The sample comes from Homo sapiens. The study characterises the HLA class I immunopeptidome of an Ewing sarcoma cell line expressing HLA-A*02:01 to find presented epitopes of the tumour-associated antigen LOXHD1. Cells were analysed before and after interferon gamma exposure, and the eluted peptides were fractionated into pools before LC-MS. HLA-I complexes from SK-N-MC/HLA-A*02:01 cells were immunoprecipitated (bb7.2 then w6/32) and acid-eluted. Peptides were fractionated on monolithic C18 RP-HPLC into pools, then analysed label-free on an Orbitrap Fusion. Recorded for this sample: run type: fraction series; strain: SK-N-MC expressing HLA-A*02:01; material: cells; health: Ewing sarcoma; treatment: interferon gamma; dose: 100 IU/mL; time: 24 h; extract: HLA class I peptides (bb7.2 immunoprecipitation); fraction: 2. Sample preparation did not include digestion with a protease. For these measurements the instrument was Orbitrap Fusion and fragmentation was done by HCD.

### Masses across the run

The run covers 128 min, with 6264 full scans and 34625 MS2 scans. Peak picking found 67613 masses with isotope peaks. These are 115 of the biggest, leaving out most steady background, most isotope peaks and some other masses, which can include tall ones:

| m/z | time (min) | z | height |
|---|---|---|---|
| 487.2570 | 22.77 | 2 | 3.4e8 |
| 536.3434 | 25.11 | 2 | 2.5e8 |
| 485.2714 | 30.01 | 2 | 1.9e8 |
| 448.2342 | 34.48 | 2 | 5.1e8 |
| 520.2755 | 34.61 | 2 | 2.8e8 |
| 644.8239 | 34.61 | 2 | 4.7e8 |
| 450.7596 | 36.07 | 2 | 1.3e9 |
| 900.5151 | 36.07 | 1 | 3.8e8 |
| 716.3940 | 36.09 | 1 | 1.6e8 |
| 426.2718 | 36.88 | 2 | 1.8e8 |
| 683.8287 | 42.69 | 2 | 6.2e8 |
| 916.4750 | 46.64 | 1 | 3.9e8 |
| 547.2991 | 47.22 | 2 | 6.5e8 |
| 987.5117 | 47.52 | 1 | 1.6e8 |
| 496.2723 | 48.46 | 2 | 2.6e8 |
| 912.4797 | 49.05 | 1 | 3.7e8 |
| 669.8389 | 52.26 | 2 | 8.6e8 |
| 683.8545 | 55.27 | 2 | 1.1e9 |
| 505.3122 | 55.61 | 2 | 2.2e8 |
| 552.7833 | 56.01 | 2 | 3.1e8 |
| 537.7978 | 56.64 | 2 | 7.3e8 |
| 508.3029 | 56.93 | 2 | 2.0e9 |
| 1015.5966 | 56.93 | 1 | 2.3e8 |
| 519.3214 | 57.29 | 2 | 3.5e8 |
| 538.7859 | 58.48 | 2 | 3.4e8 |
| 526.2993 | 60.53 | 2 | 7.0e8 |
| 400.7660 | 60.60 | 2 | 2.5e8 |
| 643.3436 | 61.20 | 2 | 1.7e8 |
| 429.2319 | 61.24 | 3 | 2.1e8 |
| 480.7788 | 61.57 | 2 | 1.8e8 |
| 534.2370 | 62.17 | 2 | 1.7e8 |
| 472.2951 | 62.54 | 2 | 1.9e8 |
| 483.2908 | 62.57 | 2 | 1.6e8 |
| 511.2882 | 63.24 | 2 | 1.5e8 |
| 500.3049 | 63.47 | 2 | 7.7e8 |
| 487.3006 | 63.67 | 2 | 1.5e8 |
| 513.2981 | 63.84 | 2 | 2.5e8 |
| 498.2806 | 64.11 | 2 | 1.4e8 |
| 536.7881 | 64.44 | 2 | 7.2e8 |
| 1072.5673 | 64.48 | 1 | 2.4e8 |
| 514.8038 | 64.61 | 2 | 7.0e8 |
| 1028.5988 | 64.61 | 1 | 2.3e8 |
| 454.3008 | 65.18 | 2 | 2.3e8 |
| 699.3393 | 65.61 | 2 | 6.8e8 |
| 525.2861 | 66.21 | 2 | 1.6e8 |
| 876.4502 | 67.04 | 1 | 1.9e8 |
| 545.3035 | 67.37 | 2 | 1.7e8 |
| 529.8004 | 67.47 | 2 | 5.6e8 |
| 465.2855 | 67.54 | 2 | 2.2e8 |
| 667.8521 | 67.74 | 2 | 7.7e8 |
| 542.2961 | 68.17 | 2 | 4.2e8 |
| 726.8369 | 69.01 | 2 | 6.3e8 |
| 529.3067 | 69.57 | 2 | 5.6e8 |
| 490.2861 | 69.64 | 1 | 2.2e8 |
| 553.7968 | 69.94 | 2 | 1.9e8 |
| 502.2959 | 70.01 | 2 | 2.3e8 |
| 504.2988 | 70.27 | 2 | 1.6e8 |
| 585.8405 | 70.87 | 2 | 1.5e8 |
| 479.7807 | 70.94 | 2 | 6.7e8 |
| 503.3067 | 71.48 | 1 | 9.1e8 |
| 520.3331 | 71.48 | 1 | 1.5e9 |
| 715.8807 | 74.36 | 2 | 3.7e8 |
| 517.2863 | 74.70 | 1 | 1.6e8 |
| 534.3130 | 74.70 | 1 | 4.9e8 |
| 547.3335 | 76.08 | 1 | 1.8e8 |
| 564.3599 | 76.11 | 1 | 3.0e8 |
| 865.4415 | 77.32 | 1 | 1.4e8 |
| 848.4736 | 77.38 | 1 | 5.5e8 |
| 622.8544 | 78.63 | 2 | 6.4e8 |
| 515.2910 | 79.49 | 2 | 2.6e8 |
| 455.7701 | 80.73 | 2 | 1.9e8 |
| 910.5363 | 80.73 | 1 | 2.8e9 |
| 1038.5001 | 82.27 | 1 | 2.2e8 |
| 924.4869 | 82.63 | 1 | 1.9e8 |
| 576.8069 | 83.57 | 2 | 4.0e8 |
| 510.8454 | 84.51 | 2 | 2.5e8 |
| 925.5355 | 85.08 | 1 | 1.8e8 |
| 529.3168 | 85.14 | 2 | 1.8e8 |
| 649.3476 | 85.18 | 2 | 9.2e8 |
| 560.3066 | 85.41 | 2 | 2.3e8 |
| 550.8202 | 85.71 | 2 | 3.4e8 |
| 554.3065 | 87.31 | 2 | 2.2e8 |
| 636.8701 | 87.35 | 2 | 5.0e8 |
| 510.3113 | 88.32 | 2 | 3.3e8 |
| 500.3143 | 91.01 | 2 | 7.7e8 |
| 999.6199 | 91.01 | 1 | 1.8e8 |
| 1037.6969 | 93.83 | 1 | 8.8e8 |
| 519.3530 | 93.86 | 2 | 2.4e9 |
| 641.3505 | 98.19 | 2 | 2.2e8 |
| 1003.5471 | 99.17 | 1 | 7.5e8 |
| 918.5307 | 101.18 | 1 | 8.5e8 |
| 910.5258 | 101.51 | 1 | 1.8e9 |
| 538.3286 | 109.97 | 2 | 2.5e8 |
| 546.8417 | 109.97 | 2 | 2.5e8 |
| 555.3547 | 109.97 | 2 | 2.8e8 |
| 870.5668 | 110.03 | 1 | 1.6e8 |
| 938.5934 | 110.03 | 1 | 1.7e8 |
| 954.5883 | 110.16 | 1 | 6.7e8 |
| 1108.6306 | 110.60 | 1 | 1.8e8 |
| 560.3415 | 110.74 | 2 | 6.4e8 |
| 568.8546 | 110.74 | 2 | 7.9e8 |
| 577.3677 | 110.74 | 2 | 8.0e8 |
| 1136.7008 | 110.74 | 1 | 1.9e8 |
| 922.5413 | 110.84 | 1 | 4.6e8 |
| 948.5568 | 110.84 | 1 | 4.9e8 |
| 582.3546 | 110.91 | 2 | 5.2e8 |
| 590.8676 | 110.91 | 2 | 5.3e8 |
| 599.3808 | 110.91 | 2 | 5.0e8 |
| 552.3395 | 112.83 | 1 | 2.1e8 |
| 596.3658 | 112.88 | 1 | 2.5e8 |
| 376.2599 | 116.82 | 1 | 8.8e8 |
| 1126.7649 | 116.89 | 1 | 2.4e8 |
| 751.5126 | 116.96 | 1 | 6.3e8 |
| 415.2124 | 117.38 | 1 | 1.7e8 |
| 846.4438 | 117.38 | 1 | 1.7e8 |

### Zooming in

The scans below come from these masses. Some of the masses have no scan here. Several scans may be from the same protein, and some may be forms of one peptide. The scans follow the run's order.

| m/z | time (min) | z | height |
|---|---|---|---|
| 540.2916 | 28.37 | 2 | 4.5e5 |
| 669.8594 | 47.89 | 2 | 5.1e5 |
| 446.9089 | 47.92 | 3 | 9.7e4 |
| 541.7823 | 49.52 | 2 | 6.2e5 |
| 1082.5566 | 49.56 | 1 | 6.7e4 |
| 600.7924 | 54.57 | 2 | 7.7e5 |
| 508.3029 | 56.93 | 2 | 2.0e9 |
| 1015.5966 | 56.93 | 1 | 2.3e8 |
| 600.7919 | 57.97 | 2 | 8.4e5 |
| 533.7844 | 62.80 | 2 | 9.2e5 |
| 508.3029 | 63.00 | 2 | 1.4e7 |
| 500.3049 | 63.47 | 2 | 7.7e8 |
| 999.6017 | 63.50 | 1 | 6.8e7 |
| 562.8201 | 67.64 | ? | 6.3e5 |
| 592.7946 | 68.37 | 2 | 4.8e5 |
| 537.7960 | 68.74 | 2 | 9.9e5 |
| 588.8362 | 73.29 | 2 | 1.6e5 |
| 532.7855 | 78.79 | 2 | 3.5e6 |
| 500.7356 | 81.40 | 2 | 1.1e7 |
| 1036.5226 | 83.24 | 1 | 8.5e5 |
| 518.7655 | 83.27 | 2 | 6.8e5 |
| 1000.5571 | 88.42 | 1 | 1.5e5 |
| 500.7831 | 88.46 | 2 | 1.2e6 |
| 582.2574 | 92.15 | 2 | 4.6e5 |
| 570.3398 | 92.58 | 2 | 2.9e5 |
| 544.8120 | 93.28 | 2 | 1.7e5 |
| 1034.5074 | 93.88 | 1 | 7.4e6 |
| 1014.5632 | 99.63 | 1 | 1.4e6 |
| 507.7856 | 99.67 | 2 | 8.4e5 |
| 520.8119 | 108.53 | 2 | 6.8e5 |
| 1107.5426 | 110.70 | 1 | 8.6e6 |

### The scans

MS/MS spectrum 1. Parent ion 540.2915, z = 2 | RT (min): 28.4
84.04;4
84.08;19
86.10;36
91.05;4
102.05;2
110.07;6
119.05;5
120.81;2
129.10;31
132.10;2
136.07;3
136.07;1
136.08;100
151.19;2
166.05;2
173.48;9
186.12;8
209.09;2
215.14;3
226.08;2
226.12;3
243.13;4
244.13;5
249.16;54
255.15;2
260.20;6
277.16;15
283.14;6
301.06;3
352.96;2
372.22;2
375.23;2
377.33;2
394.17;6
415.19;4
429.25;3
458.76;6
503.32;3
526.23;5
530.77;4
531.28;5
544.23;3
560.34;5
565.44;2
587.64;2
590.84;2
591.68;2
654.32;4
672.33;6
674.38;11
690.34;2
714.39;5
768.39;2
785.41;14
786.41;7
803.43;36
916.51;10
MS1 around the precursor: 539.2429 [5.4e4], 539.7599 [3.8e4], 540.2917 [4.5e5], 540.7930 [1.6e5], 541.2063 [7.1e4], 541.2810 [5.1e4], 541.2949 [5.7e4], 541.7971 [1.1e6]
Hits:
1. YLENGKDKL	99%
Source protein: HLA class I histocompatibility antigen, B alpha chain (HLA-B, P01889)
Marked peaks:
  132.10 y1
  260.20 y2
  375.23 y3
  503.32 y4
  560.34 y5
  674.38 y6
  803.43 y7
  916.51 y8
  458.76 y8^2
  277.16 b2
  785.41 y7-H2O
  786.41 y7-NH3
  249.16 a2
  531.28 parent-H2O^2
  186.12 int GK
  215.14 int LE-CO
  243.13 int LE
  244.13 int KD
  372.22 int KDK
  415.19 int NGKD
  429.25 int GKDK
  84.04 immonium E-H2O
  84.08 immonium K-NH3
  86.10 immonium L/I
  102.05 immonium E
  136.08 immonium Y

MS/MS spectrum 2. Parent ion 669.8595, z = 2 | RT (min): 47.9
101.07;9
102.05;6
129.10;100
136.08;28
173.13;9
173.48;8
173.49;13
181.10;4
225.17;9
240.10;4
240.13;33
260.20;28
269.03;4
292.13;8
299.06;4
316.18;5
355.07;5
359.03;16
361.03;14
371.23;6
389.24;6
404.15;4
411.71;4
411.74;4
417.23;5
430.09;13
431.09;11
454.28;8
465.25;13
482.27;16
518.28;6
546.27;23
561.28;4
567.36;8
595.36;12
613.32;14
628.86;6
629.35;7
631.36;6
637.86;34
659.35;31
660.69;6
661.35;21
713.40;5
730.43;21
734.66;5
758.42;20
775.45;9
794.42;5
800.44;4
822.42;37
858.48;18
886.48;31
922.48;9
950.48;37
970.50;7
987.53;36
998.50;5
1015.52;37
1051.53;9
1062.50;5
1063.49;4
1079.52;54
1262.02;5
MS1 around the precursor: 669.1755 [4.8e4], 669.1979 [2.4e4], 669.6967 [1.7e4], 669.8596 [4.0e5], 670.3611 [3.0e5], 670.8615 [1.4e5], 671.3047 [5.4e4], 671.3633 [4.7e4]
Hits:
1. RLM[+15.9949]EIYQEKL	99%
Source protein: Stalled ribosome sensor GCN1 (GCN1, Q92616)
Marked peaks:
  260.20 y2
  389.24 y3
  922.48 y7
  417.23 b3
  546.27 b4
  659.35 b5
  822.42 b6
  411.71 b6^2
  950.48 b7
  1079.52 b8
  371.23 y3-H2O
  482.27 b4-CH4SO
  595.36 b5-CH4SO
  758.42 b6-CH4SO
  886.48 b7-CH4SO
  1015.52 b8-CH4SO
  1062.50 b8-NH3
  518.28 a4
  631.36 a5
  794.42 a6
  1051.53 a8
  637.86 parent-CH4SO^2
  661.35 parent-NH3^2
  101.07 immonium Q
  102.05 immonium E
  136.08 immonium Y

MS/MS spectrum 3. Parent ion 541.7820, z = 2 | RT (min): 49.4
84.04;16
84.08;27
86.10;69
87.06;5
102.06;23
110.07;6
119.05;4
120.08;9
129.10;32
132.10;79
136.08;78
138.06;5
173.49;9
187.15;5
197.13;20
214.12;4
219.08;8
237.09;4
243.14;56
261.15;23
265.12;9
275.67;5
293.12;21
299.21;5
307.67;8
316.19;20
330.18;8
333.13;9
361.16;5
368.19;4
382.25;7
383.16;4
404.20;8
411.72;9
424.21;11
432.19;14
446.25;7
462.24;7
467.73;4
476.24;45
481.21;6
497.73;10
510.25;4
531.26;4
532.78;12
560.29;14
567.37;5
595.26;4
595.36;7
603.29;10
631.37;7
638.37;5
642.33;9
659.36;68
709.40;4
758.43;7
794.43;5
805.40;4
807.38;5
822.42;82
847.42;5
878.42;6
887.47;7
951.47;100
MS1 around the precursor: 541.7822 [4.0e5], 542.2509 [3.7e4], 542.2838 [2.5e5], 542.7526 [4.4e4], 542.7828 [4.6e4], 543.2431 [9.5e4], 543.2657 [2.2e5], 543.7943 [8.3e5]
Hits:
1. KVAM[+15.9949]NVYEL	99%
Source protein: Nck-associated protein 1 (NCKAP1, Q9Y2A7)
Marked peaks:
  132.10 y1
  261.15 y2
  424.21 y3
  299.21 b3
  446.25 b4
  560.29 b5
  659.36 b6
  330.18 b6^2
  822.42 b7
  411.72 b7^2
  951.47 b8
  476.24 b8^2
  243.14 y2-H2O
  382.25 b4-CH4SO
  595.36 b6-CH4SO
  642.33 b6-NH3
  758.43 b7-CH4SO
  805.40 b7-NH3
  887.47 b8-CH4SO
  467.73 b8-NH3^2
  631.37 a6
  794.43 a7
  532.78 parent-H2O^2
  214.12 int NV
  219.08 int AM[+15.9949]
  265.12 int YE-CO
  293.12 int YE
  333.13 int AM[+15.9949]N
  361.16 int M[+15.9949]NV
  432.19 int VAM[+15.9949]N
  84.04 immonium E-H2O
  84.08 immonium K-NH3
  86.10 immonium L/I
  87.06 immonium N
  102.06 immonium E
  136.08 immonium Y

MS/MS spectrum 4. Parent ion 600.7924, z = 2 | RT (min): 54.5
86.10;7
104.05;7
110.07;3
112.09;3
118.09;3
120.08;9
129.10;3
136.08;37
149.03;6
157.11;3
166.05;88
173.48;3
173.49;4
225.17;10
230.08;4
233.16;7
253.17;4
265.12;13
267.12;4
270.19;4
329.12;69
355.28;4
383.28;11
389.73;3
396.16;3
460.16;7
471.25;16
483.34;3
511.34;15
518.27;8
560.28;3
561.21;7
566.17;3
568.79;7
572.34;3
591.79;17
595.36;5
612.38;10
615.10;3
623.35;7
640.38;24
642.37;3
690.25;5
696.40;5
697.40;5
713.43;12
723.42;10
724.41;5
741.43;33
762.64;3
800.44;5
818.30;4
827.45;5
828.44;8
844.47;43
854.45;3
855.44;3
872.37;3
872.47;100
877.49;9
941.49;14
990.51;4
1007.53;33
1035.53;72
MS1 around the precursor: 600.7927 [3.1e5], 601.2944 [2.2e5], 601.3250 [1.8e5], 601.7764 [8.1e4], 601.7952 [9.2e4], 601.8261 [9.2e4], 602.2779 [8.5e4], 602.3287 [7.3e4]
Hits:
1. RLLQETMYM[+15.9949]	99%
Source protein: G2/mitotic-specific cyclin-B1 (CCNB1, P14635)
Marked peaks:
  166.05 y1
  329.12 y2
  460.16 y3
  561.21 y4
  690.25 y5
  818.30 y6
  270.19 b2
  383.28 b3
  511.34 b4
  640.38 b5
  741.43 b6
  872.47 b7
  1035.53 b8
  518.27 b8^2
  265.12 y2-CH4SO
  396.16 y3-CH4SO
  253.17 b2-NH3
  623.35 b5-NH3
  723.42 b6-H2O
  854.45 b7-H2O
  855.44 b7-NH3
  355.28 a3
  483.34 a4
  612.38 a5
  713.43 a6
  844.47 a7
  1007.53 a8
  568.79 parent-CH4SO^2
  591.79 parent-H2O^2
  86.10 immonium L/I
  104.05 immonium M
  112.09 immonium R-NH3
  136.08 immonium Y

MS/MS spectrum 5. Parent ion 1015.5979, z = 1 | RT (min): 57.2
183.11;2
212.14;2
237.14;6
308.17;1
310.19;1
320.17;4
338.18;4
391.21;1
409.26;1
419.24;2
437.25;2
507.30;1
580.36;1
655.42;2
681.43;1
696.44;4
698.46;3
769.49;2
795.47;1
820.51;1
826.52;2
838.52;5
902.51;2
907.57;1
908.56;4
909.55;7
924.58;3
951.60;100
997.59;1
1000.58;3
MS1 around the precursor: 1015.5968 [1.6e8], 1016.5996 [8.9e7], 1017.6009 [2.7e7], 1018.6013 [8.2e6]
Hits:
1. VM[+15.9949]APRTVLL	90%
Source protein: HLA class I histocompatibility antigen, B alpha chain (HLA-B, P01889)
Marked peaks:
  698.46 y6
  769.49 y7
  681.43 y6-NH3
  183.11 b2-CH4SO
  507.30 b5-CH4SO
  820.51 b8-CH4SO
  951.60 parent-CH4SO
  997.59 parent-H2O

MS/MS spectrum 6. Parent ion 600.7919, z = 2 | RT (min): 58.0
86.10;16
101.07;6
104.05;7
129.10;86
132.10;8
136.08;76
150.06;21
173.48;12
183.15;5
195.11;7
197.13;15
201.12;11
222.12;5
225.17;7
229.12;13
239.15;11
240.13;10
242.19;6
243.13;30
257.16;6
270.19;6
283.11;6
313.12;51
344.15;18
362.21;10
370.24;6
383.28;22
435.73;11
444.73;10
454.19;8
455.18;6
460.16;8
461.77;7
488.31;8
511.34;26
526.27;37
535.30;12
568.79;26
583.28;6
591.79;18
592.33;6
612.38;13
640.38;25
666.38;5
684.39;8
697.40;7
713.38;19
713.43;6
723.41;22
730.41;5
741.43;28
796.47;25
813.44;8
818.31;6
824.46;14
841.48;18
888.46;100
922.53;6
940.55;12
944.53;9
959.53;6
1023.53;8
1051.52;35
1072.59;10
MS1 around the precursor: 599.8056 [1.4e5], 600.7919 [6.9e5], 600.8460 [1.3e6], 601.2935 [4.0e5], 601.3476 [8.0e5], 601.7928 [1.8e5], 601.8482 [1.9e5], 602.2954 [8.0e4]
The same precursor as scan 4, but 3 min later. A modification may sit on another residue here, which would move the fragments between the two sites. The peaks in common include scan 4's b2, b3, b4, b5, b6, y3 and y6.
Hits:
1. RLLQETM[+15.9949]YM	99%
Source protein: G2/mitotic-specific cyclin-B1 (CCNB1, P14635)
Marked peaks:
  150.06 y1
  313.12 y2
  460.16 y3
  818.31 y6
  270.19 b2
  383.28 b3
  511.34 b4
  640.38 b5
  741.43 b6
  888.46 b7
  444.73 b7^2
  1051.52 b8
  526.27 b8^2
  723.41 b6-H2O
  362.21 b6-H2O^2
  824.46 b7-CH4SO
  435.73 b7-H2O^2
  612.38 a5
  713.43 a6
  1023.53 a8
  568.79 parent-CH4SO^2
  591.79 parent-H2O^2
  86.10 immonium L/I
  101.07 immonium Q
  104.05 immonium M
  136.08 immonium Y

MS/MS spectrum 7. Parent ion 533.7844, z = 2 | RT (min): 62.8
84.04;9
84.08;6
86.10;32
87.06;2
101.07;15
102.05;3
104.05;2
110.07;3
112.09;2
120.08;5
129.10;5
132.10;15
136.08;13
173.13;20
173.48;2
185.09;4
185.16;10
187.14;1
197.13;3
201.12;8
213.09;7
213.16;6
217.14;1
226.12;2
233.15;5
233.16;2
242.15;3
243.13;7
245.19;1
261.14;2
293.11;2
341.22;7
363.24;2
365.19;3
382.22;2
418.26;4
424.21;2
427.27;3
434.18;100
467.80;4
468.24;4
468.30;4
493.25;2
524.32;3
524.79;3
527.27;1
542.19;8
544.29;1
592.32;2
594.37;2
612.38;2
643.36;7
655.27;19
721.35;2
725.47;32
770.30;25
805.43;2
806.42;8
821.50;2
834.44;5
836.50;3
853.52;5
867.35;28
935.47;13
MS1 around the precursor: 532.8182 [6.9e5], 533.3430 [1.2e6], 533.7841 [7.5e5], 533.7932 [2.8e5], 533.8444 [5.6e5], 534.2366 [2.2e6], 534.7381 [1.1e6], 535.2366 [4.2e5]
Compared with scan 3, this peptide measures about 16.00 Da lighter. The peaks in common include scan 3's y1, y2 and y3. Moved by the same mass, divided by the ion's charge: that scan's b5 to 544.29, b6 to 643.36, b7 to 806.42, b8 to 935.47, b8^2 to 468.24.
Hits:
1. KVAMNVYEL	98%
Source protein: Nck-associated protein 1 (NCKAP1, Q9Y2A7)
Marked peaks:
  132.10 y1
  261.14 y2
  424.21 y3
  544.29 b5
  643.36 b6
  806.42 b7
  935.47 b8
  468.24 b8^2
  243.13 y2-H2O
  527.27 b5-NH3
  84.04 immonium E-H2O
  84.08 immonium K-NH3
  86.10 immonium L/I
  87.06 immonium N
  102.05 immonium E
  104.05 immonium M
  136.08 immonium Y
Probably co-isolated: VLQPQRVLL, charge 2, m/z 533.34; its peaks: b2 213.16, y2 245.19, b3 341.22, y6 725.47, b7 821.50, y7 853.52

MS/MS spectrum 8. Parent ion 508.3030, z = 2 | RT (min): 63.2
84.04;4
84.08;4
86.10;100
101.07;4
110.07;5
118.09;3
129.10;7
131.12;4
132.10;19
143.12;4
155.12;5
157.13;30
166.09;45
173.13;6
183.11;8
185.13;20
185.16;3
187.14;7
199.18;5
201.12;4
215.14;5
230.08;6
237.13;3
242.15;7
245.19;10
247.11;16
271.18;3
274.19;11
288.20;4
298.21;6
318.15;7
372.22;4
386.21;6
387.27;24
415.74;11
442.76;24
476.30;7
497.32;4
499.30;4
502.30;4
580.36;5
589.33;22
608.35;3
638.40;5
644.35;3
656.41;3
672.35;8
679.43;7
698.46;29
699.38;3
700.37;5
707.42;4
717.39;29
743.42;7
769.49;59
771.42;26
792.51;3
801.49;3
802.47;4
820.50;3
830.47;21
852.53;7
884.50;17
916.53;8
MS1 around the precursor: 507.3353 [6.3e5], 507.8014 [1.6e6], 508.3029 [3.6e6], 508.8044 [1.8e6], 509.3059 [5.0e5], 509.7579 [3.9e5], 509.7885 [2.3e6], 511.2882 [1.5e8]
Hits:
1. VM[+15.9949]APRTVLL	99%
Source protein: HLA class I histocompatibility antigen, B alpha chain (HLA-B, P01889)
Marked peaks:
  132.10 y1
  245.19 y2
  698.46 y6
  769.49 y7
  916.53 y8
  247.11 b2
  318.15 b3
  672.35 b6
  771.42 b7
  386.21 b7^2
  884.50 b8
  442.76 b8^2
  852.53 y8-CH4SO
  183.11 b2-CH4SO
  608.35 b6-CH4SO
  707.42 b7-CH4SO
  820.50 b8-CH4SO
  644.35 a6
  743.42 a7
  476.30 parent-CH4SO^2
  499.30 parent-H2O^2
  173.13 int TV-CO
  201.12 int TV
  86.10 immonium L/I
Probably co-isolated: ALLQSDVRL, charge 2, m/z 507.80; its peaks: b2 185.13, y2 288.20, b3 298.21, y3 387.27, y4 502.30, y5 589.33, y6 717.39, y7 830.47

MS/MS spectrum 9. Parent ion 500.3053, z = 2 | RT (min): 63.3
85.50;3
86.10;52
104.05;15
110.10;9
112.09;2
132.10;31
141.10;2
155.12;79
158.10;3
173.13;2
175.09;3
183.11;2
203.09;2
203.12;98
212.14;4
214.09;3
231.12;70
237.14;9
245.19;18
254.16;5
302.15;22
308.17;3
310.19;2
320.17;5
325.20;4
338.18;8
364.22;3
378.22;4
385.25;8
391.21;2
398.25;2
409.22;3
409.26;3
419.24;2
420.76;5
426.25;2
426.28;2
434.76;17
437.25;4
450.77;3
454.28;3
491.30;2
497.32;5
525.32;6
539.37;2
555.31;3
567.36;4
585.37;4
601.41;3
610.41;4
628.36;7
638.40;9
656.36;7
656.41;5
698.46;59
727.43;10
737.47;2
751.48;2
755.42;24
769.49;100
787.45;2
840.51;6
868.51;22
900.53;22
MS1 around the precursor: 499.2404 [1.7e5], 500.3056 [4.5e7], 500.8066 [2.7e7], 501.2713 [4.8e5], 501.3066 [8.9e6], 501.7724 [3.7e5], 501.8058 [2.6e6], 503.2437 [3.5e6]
Relative to scan 8, this peptide measures about 16.00 Da lighter. Recurring here: that scan's y1, y2, y6 and y7. Moved by the same mass, divided by the ion's charge: that scan's b2 to 231.12, b3 to 302.15, b6 to 656.36, b7 to 755.42, b7^2 to 378.22.
Hits:
1. VMAPRTVLL	99%
Source protein: HLA class I histocompatibility antigen, B alpha chain (HLA-B, P01889)
Marked peaks:
  132.10 y1
  245.19 y2
  601.41 y5
  698.46 y6
  769.49 y7
  385.25 y7^2
  900.53 y8
  450.77 y8^2
  231.12 b2
  302.15 b3
  555.31 b5
  656.36 b6
  755.42 b7
  378.22 b7^2
  868.51 b8
  434.76 b8^2
  751.48 y7-H2O
  320.17 b6-NH3^2
  426.25 b8-NH3^2
  203.12 a2
  628.36 a6
  727.43 a7
  840.51 a8
  491.30 parent-H2O^2
  175.09 int MA-CO
  203.09 int MA
  254.16 int PR
  325.20 int APR
  454.28 int PRTV
  567.36 int PRTVL
  86.10 immonium L/I
  104.05 immonium M
  112.09 immonium R-NH3

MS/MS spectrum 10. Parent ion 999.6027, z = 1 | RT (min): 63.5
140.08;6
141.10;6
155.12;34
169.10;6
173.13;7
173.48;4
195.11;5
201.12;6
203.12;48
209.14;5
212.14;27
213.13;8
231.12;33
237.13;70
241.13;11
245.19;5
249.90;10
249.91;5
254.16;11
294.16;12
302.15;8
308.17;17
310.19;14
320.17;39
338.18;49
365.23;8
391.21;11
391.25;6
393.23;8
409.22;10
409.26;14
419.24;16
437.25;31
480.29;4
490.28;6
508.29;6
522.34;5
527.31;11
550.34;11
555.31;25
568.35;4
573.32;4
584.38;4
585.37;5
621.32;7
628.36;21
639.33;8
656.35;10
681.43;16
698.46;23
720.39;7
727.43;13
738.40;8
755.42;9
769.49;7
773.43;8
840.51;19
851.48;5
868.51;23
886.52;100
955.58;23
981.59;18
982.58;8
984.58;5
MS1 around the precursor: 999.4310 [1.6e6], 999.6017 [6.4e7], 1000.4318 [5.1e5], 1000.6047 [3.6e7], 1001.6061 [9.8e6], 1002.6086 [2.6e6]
Same neutral mass as scan 9, at another charge and at about the same time. Shared peaks include that scan's b3, b5, b6, b7, b8, y2, y6 and y7.
Hits:
1. VMAPRTVLL	99%
Source protein: HLA class I histocompatibility antigen, B alpha chain (HLA-B, P01889)
Marked peaks:
  245.19 y2
  698.46 y6
  769.49 y7
  231.12 b2
  302.15 b3
  555.31 b5
  656.35 b6
  755.42 b7
  868.51 b8
  584.38 y5-NH3
  681.43 y6-NH3
  639.33 b6-NH3
  738.40 b7-NH3
  851.48 b8-NH3
  203.12 a2
  527.31 a5
  628.36 a6
  727.43 a7
  840.51 a8
  981.59 parent-H2O
  982.58 parent-NH3

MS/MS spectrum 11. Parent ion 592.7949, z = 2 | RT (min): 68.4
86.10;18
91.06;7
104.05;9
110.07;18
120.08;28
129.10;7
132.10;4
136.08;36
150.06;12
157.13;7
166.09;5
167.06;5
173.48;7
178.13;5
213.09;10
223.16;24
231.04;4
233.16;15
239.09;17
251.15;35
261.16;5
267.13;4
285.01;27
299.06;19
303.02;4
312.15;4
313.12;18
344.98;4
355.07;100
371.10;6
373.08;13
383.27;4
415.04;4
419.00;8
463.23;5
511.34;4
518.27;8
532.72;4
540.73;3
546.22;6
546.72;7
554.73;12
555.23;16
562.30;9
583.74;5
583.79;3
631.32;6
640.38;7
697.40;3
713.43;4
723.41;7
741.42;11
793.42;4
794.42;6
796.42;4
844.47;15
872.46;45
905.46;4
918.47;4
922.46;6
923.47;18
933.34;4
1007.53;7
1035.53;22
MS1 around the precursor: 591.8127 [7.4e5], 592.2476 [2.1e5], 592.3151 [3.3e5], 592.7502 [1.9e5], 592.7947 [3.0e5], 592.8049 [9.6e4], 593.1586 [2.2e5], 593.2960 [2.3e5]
Relative to scan 6, this peptide measures about 15.99 Da lighter. Recurring here: scan 6's b3, b4, b5, b6, y1 and y2. Moved by the same mass, divided by the ion's charge: scan 6's b7 to 872.46, b8 to 1035.53, b8^2 to 518.27.
Hits:
1. RLLQETMYM	99%
Source protein: G2/mitotic-specific cyclin-B1 (CCNB1, P14635)
Marked peaks:
  150.06 y1
  313.12 y2
  383.27 b3
  511.34 b4
  640.38 b5
  741.42 b6
  872.46 b7
  1035.53 b8
  518.27 b8^2
  723.41 b6-H2O
  713.43 a6
  844.47 a7
  1007.53 a8
  583.79 parent-H2O^2
  86.10 immonium L/I
  104.05 immonium M
  136.08 immonium Y

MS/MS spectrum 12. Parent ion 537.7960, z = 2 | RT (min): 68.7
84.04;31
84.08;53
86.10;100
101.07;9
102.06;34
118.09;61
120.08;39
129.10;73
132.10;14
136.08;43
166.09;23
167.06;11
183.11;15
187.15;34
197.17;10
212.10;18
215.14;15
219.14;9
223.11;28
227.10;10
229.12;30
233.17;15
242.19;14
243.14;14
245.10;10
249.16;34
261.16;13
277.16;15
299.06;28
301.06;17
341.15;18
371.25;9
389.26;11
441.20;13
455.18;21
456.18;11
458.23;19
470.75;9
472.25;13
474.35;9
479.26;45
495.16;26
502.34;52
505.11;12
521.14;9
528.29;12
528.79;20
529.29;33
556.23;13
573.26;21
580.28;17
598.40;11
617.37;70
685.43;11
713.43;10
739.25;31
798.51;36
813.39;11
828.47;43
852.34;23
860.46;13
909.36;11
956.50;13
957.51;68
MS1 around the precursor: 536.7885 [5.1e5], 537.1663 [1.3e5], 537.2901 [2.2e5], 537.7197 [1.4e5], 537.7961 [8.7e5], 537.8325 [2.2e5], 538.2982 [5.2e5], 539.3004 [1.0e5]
Hits:
1. KLFIDPNEV	99%
Source protein: Cyclic AMP-responsive element-binding protein 3-like protein 4 (CREB3L4, Q8TEY5)
Marked peaks:
  118.09 y1
  458.23 y4
  573.26 y5
  242.19 b2
  389.26 b3
  502.34 b4
  617.37 b5
  828.47 b7
  957.51 b8
  479.26 b8^2
  229.12 y2-H2O
  441.20 y4-NH3
  556.23 y5-NH3
  371.25 b3-H2O
  470.75 b8-NH3^2
  474.35 a4
  528.79 parent-H2O^2
  529.29 parent-NH3^2
  212.10 int PN
  233.17 int LF-CO
  261.16 int LF
  341.15 int PNE
  456.18 int DPNE
  84.04 immonium E-H2O
  84.08 immonium K-NH3
  86.10 immonium L/I
  102.06 immonium E
  120.08 immonium F

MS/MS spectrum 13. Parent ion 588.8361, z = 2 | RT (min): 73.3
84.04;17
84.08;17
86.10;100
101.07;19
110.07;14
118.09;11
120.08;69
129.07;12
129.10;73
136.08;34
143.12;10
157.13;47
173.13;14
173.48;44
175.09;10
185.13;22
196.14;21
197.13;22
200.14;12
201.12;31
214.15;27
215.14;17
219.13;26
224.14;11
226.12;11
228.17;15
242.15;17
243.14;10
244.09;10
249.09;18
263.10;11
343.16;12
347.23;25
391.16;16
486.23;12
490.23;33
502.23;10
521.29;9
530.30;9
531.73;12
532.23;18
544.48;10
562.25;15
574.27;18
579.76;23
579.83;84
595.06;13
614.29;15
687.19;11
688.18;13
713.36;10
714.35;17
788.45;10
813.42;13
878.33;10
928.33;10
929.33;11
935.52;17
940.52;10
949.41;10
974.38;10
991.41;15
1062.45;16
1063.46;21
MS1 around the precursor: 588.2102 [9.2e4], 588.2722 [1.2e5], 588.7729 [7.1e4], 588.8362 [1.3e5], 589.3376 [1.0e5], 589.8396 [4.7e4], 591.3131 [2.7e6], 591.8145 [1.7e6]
Hits:
1. QLFDQVVKTV	95%
Source protein: Radixin (RDX, P35241)
Marked peaks:
  118.09 y1
  219.13 y2
  347.23 y3
  788.45 y7
  935.52 y8
  242.15 b2
  530.30 b9^2
  201.12 y2-H2O
  224.14 b2-H2O
  486.23 b4-H2O
  614.29 b5-H2O
  713.36 b6-H2O
  714.35 b6-NH3
  813.42 b7-NH3
  940.52 b8-H2O
  521.29 b9-H2O^2
  101.07 a1
  214.15 a2
  579.83 parent-H2O^2
  228.17 int VK
  244.09 int DQ
  263.10 int FD
  343.16 int DQV
  391.16 int FDQ
  490.23 int FDQV
  84.04 immonium Q-NH3
  84.08 immonium K-NH3
  86.10 immonium L/I
  120.08 immonium F

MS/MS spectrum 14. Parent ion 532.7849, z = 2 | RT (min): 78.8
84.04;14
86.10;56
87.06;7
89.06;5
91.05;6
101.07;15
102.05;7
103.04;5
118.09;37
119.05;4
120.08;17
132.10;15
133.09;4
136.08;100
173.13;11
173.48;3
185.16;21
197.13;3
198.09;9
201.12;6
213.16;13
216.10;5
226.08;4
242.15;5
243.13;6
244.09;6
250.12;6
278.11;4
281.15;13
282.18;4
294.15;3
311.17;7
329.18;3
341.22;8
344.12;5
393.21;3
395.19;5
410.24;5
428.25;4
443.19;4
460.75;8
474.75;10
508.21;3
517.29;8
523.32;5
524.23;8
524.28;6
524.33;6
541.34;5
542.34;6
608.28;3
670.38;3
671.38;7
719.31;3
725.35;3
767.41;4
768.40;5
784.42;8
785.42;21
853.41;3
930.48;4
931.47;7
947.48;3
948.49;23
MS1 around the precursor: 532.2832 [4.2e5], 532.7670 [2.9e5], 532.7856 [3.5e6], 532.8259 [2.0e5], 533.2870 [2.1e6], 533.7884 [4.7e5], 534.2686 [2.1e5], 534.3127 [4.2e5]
Hits:
1. VLQSIENYV	99%
Source protein: Nck-associated protein 1 (NCKAP1, Q9Y2A7)
Marked peaks:
  118.09 y1
  281.15 y2
  395.19 y3
  524.23 y4
  213.16 b2
  341.22 b3
  428.25 b4
  541.34 b5
  670.38 b6
  784.42 b7
  947.48 b8
  410.24 b4-H2O
  523.32 b5-H2O
  185.16 a2
  173.13 int SI-CO
  198.09 int QS-H2O
  201.12 int SI
  216.10 int QS
  226.08 int EN-H2O
  242.15 int LQ
  243.13 int IE
  244.09 int EN
  250.12 int NY-CO
  278.11 int NY
  311.17 int LQS-H2O
  329.18 int LQS
  84.04 immonium E-H2O
  86.10 immonium L/I
  87.06 immonium N
  101.07 immonium Q
  102.05 immonium E
  136.08 immonium Y

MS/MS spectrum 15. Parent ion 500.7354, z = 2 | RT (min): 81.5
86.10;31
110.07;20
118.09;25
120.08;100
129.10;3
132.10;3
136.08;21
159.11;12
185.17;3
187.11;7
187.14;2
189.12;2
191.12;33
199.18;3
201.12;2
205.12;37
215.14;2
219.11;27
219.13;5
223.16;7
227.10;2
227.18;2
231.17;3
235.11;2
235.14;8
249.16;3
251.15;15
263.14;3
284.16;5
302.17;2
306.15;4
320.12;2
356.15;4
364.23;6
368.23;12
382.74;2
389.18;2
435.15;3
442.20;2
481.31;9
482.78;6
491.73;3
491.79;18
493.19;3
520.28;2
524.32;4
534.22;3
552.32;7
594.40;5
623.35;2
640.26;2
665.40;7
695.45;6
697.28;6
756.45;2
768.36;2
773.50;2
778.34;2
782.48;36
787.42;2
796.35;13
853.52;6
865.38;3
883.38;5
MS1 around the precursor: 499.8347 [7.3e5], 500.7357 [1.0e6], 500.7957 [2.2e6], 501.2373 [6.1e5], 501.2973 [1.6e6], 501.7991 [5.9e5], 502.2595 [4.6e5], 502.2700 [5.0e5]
Hits:
1. YVDDFGVSV	99%
Source protein: Exostosin-2 (EXT2, Q93063)
Marked peaks:
  118.09 y1
  205.12 y2
  263.14 b2
  493.19 b4
  640.26 b5
  697.28 b6
  796.35 b7
  883.38 b8
  187.11 y2-H2O
  778.34 b7-H2O
  865.38 b8-H2O
  235.14 a2
  768.36 a7
  491.73 parent-H2O^2
  320.12 int DFG
  435.15 int DDFG
  120.08 immonium F
  136.08 immonium Y
Probably co-isolated: FASTILHLV, charge 2, m/z 500.80; its peaks: b2 219.11, y2 231.17, b3 306.15, y3 368.23, y4 481.31, b5 520.28, y5 594.40, y6 695.45, y7 782.48, y8 853.52

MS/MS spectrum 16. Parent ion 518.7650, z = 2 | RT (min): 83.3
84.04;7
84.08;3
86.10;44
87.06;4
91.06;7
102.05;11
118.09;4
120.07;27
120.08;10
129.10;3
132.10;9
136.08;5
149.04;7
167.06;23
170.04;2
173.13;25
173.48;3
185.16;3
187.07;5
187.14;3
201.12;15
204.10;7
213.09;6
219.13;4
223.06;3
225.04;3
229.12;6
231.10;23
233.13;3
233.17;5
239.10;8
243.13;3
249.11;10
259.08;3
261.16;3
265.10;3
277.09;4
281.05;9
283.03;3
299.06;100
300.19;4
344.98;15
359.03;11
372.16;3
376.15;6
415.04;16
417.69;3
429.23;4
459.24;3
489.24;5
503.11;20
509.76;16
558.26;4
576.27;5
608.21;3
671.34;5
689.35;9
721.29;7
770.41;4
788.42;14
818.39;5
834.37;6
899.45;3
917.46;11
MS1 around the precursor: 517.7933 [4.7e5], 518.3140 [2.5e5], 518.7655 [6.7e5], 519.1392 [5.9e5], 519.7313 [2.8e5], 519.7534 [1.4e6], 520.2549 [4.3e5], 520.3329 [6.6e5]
Hits:
1. SLVEM[+15.9949]LVET	99%
Source protein: Nck-associated protein 1 (NCKAP1, Q9Y2A7)
Marked peaks:
  120.07 y1
  249.11 y2
  201.12 b2
  300.19 b3
  429.23 b4
  576.27 b5
  689.35 b6
  788.42 b7
  917.46 b8
  102.05 y1-H2O
  231.10 y2-H2O
  818.39 y7-H2O
  558.26 b5-H2O
  671.34 b6-H2O
  770.41 b7-H2O
  899.45 b8-H2O
  173.13 a2
  509.76 parent-H2O^2
  376.15 int VEM[+15.9949]
  489.24 int LVEM[+15.9949]
  84.04 immonium E-H2O
  86.10 immonium L/I

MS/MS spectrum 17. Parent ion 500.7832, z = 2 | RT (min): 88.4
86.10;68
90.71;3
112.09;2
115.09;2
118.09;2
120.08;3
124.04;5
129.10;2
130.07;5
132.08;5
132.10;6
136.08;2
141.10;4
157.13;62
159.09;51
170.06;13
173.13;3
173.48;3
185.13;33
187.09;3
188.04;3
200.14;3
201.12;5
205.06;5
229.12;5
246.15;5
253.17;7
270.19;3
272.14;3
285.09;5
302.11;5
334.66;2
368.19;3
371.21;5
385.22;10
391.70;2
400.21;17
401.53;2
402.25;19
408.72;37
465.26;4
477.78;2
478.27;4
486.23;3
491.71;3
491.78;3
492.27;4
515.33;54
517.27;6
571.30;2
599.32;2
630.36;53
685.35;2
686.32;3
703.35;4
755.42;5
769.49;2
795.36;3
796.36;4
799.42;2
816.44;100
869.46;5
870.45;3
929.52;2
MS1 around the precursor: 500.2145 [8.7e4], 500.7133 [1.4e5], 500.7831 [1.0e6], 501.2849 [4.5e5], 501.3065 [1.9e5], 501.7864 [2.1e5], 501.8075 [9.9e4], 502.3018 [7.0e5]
Hits:
1. ALWDLRNL	99%
Source protein: Histone-binding protein RBBP7 (RBBP7, Q16576) (or a close relative)
Marked peaks:
  132.10 y1
  246.15 y2
  402.25 y3
  515.33 y4
  630.36 y5
  816.44 y6
  408.72 y6^2
  929.52 y7
  465.26 y7^2
  185.13 b2
  371.21 b3
  486.23 b4
  599.32 b5
  755.42 b6
  869.46 b7
  229.12 y2-NH3
  385.22 y3-NH3
  799.42 y6-NH3
  400.21 y6-NH3^2
  157.13 a2
  491.78 parent-H2O^2
  270.19 int LR
  302.11 int WD
  571.30 int WDLR
  86.10 immonium L/I
  112.09 immonium R-NH3
  159.09 immonium W

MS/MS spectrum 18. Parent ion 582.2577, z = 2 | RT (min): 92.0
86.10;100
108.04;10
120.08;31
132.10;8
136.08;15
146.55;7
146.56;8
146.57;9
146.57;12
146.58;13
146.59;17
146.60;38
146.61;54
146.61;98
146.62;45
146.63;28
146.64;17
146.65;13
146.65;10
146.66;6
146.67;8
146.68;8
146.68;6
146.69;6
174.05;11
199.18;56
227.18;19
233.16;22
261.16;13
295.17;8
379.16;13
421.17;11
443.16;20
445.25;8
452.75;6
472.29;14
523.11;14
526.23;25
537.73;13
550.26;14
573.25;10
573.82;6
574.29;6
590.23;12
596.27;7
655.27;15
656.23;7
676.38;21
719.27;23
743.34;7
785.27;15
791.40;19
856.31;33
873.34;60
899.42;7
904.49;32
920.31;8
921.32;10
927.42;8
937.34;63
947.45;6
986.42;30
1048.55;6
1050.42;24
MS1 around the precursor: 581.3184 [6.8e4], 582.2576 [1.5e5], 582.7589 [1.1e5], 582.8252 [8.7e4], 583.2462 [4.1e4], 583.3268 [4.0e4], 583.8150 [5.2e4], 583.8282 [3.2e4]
Hits: none found

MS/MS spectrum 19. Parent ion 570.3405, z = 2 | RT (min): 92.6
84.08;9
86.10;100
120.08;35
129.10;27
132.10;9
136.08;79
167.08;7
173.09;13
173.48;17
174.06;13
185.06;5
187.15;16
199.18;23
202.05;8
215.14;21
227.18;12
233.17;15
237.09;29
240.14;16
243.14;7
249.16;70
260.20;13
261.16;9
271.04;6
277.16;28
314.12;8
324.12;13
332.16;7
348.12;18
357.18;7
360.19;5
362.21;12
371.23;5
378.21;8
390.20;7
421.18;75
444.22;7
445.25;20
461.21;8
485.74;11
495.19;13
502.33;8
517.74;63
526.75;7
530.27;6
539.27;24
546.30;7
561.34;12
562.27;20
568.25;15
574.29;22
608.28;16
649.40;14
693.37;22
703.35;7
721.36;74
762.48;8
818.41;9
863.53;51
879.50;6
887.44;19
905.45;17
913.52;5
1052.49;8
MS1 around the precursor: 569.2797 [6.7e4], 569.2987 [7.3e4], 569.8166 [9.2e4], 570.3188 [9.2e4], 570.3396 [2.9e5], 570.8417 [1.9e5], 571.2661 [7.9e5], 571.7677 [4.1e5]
Hits:
1. YITLFIEKL	99%
Source protein: STAM-binding protein (STAMBP, O95630)
Marked peaks:
  132.10 y1
  260.20 y2
  502.33 y4
  649.40 y5
  762.48 y6
  863.53 y7
  277.16 b2
  378.21 b3
  371.23 y3-H2O
  360.19 b3-H2O
  249.16 a2
  561.34 parent-H2O^2
  362.21 int TLF
  390.20 int FIE
  84.08 immonium K-NH3
  86.10 immonium L/I
  120.08 immonium F
  136.08 immonium Y

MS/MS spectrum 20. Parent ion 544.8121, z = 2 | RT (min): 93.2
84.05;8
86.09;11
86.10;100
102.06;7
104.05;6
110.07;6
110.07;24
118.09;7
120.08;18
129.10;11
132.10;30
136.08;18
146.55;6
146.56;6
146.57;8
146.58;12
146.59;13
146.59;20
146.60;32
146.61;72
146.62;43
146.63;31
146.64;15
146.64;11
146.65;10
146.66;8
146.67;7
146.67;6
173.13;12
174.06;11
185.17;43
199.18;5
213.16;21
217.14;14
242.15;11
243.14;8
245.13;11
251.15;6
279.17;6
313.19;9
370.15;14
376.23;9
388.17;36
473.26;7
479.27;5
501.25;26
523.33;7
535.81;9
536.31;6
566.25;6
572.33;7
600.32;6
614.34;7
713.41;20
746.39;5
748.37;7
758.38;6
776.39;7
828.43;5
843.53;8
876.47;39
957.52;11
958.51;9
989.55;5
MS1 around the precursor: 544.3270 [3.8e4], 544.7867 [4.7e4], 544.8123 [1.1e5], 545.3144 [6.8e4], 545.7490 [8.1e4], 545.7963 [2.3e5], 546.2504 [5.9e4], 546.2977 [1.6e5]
Hits:
1. VLSYHIPFL	99%
Source protein: Nck-associated protein 1 (NCKAP1, Q9Y2A7)
Marked peaks:
  132.10 y1
  279.17 y2
  376.23 y3
  876.47 y7
  989.55 y8
  213.16 b2
  600.32 b5
  713.41 b6
  957.52 b8
  479.27 b8^2
  185.17 a2
  572.33 a5
  535.81 parent-H2O^2
  536.31 parent-NH3^2
  370.15 int SYH-H2O
  388.17 int SYH
  501.25 int LSYH
  86.10 immonium L/I
  110.07 immonium H
  120.08 immonium F
  136.08 immonium Y

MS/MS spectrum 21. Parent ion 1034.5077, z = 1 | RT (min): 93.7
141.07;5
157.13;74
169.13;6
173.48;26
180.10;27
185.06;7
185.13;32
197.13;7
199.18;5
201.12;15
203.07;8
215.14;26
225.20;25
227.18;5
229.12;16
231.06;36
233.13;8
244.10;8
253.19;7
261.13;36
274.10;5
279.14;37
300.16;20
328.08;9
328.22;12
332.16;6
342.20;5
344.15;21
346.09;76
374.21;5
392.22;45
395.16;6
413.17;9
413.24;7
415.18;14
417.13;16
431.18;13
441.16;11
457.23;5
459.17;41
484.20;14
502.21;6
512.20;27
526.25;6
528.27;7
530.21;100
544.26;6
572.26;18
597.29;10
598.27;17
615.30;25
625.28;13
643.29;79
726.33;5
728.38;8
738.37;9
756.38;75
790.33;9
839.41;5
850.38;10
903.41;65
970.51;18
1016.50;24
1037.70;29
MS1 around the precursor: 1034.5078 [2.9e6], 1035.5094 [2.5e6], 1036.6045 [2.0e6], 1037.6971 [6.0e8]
Hits:
1. AIDDDIIM[+15.9949]L	99%
Source protein: Exostosin-2 (EXT2, Q93063)
Marked peaks:
  279.14 y2
  392.22 y3
  850.38 y7
  185.13 b2
  300.16 b3
  415.18 b4
  530.21 b5
  643.29 b6
  756.38 b7
  903.41 b8
  215.14 y2-CH4SO
  261.13 y2-H2O
  328.22 y3-CH4SO
  374.21 y3-H2O
  512.20 b5-H2O
  625.28 b6-H2O
  738.37 b7-H2O
  839.41 b8-CH4SO
  157.13 a2
  502.21 a5
  615.30 a6
  728.38 a7
  970.51 parent-CH4SO
  1016.50 parent-H2O
  199.18 int II-CO
  201.12 int ID-CO
  203.07 int DD-CO
  227.18 int II
  229.12 int ID
  231.06 int DD
  342.20 int DII
  344.15 int IDD
  346.09 int DDD
  457.23 int DDII
  459.17 int IDDD

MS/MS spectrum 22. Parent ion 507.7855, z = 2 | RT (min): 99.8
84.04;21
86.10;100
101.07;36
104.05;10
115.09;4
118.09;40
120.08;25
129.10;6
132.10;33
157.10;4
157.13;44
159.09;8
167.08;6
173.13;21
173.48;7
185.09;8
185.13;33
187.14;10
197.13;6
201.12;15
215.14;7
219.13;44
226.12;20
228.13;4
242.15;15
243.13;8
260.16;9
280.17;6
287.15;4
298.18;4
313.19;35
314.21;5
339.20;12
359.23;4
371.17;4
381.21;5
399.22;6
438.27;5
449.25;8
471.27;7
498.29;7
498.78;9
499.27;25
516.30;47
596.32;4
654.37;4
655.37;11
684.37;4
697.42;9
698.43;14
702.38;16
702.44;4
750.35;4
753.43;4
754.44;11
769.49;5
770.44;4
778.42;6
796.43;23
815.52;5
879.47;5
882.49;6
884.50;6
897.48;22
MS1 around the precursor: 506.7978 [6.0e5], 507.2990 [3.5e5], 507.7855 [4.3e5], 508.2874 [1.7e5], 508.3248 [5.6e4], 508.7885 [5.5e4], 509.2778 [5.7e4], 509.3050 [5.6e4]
Hits:
1. ALQWPSLTV	99%
Source protein: Histone-binding protein RBBP7 (RBBP7, Q16576)
Marked peaks:
  118.09 y1
  219.13 y2
  516.30 y5
  702.38 y6
  185.13 b2
  313.19 b3
  499.27 b4
  596.32 b5
  796.43 b7
  897.48 b8
  201.12 y2-H2O
  314.21 y3-H2O
  498.29 y5-H2O
  684.37 y6-H2O
  778.42 b7-H2O
  879.47 b8-H2O
  157.13 a2
  471.27 a4
  498.78 parent-H2O^2
  157.10 int PS-CO
  167.08 int PS-H2O
  185.09 int PS
  187.14 int LT-CO
  197.13 int LT-H2O
  215.14 int LT
  242.15 int LQ
  280.17 int PSL-H2O
  298.18 int PSL
  371.17 int WPS
  399.22 int PSLT
  84.04 immonium Q-NH3
  86.10 immonium L/I
  101.07 immonium Q
  159.09 immonium W

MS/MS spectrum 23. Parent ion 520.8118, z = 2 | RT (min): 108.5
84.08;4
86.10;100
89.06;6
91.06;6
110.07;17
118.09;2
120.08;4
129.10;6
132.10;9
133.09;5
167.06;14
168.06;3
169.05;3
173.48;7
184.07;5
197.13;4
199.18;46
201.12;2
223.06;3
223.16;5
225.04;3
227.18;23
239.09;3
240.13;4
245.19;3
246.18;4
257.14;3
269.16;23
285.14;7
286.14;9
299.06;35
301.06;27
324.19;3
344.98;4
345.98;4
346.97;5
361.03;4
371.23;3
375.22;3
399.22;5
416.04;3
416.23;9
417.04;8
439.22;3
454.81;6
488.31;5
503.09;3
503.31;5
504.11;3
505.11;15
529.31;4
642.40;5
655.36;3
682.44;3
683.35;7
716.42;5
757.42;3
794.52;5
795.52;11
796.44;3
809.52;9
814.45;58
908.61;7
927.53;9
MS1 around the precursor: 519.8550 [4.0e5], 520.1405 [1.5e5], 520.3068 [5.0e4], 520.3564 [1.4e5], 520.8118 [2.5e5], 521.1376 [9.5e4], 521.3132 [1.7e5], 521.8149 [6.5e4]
Hits:
1. LLGDLLFHI	99%
Source protein: Stalled ribosome sensor GCN1 (GCN1, Q92616)
Marked peaks:
  132.10 y1
  269.16 y2
  416.23 y3
  529.31 y4
  642.40 y5
  757.42 y6
  814.45 y7
  927.53 y8
  227.18 b2
  399.22 b4
  796.44 y7-H2O
  199.18 a2
  371.23 a4
  257.14 int FH-CO
  285.14 int FH
  286.14 int LGD
  86.10 immonium L/I
  110.07 immonium H
  120.08 immonium F

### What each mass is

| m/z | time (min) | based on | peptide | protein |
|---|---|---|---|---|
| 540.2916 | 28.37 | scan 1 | YLENGKDKL | HLA-B |
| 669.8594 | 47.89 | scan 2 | RLM[+15.9949]EIYQEKL | GCN1 |
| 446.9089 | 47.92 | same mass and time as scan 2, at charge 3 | RLM[+15.9949]EIYQEKL | GCN1 |
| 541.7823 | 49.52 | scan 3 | KVAM[+15.9949]NVYEL | NCKAP1 |
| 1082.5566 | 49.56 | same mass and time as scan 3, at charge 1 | KVAM[+15.9949]NVYEL | NCKAP1 |
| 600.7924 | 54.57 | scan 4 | RLLQETMYM[+15.9949] | CCNB1 |
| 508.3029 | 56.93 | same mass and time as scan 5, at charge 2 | VM[+15.9949]APRTVLL | HLA-B |
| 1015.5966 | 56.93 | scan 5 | VM[+15.9949]APRTVLL | HLA-B |
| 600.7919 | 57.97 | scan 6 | RLLQETM[+15.9949]YM | CCNB1 |
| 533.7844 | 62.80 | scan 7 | KVAMNVYEL | NCKAP1 |
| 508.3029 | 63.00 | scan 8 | VM[+15.9949]APRTVLL | HLA-B |
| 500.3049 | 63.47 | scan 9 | VMAPRTVLL | HLA-B |
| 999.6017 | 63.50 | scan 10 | VMAPRTVLL | HLA-B |
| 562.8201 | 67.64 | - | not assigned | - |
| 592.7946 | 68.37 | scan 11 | RLLQETMYM | CCNB1 |
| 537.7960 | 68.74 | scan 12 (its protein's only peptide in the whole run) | KLFIDPNEV | CREB3L4 (rests on one peptide) |
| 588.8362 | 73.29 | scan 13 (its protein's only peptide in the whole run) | QLFDQVVKTV | RDX (rests on one peptide) |
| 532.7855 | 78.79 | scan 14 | VLQSIENYV | NCKAP1 |
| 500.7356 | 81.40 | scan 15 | YVDDFGVSV | EXT2 |
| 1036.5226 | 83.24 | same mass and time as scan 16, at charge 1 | SLVEM[+15.9949]LVET | NCKAP1 |
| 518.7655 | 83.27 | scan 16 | SLVEM[+15.9949]LVET | NCKAP1 |
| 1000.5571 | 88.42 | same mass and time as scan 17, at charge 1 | ALWDLRNL | RBBP7 (or a close relative) |
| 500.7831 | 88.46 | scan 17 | ALWDLRNL | RBBP7 (or a close relative) |
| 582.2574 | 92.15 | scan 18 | not assigned | - |
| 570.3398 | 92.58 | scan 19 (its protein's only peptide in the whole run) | YITLFIEKL | STAMBP (rests on one peptide) |
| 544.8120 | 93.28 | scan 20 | VLSYHIPFL | NCKAP1 |
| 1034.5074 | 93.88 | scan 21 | AIDDDIIM[+15.9949]L | EXT2 |
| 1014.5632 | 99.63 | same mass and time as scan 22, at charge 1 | ALQWPSLTV | RBBP7 |
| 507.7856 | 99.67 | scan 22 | ALQWPSLTV | RBBP7 |
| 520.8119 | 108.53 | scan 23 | LLGDLLFHI | GCN1 |
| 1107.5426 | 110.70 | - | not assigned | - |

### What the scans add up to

- Scans 1, 5, 8, 9 and 10: 2 peptides of HLA class I histocompatibility antigen, B alpha chain (HLA-B, P01889). These scans cover residues 3-11 and 195-203 of its 362 residues.
- Scans 2 and 23: 2 peptides of Stalled ribosome sensor GCN1 (GCN1, Q92616). These scans cover residues 1200-1209 and 1838-1846 of its 2671 residues.
- Scans 3, 7, 14, 16 and 20: 4 peptides of Nck-associated protein 1 (NCKAP1, Q9Y2A7). These scans cover residues 528-536, 749-757, 927-935 and 953-961 of its 1128 residues.
- Scans 15 and 21: 2 peptides of Exostosin-2 (EXT2, Q93063). These scans cover residues 114-122 and 536-544 of its 718 residues.
- Scans 17 and 22: 2 peptides of Histone-binding protein RBBP7 (RBBP7, Q16576). These scans cover residues 38-46 and 298-305 of its 425 residues. 1 of the peptides could also come from a close relative.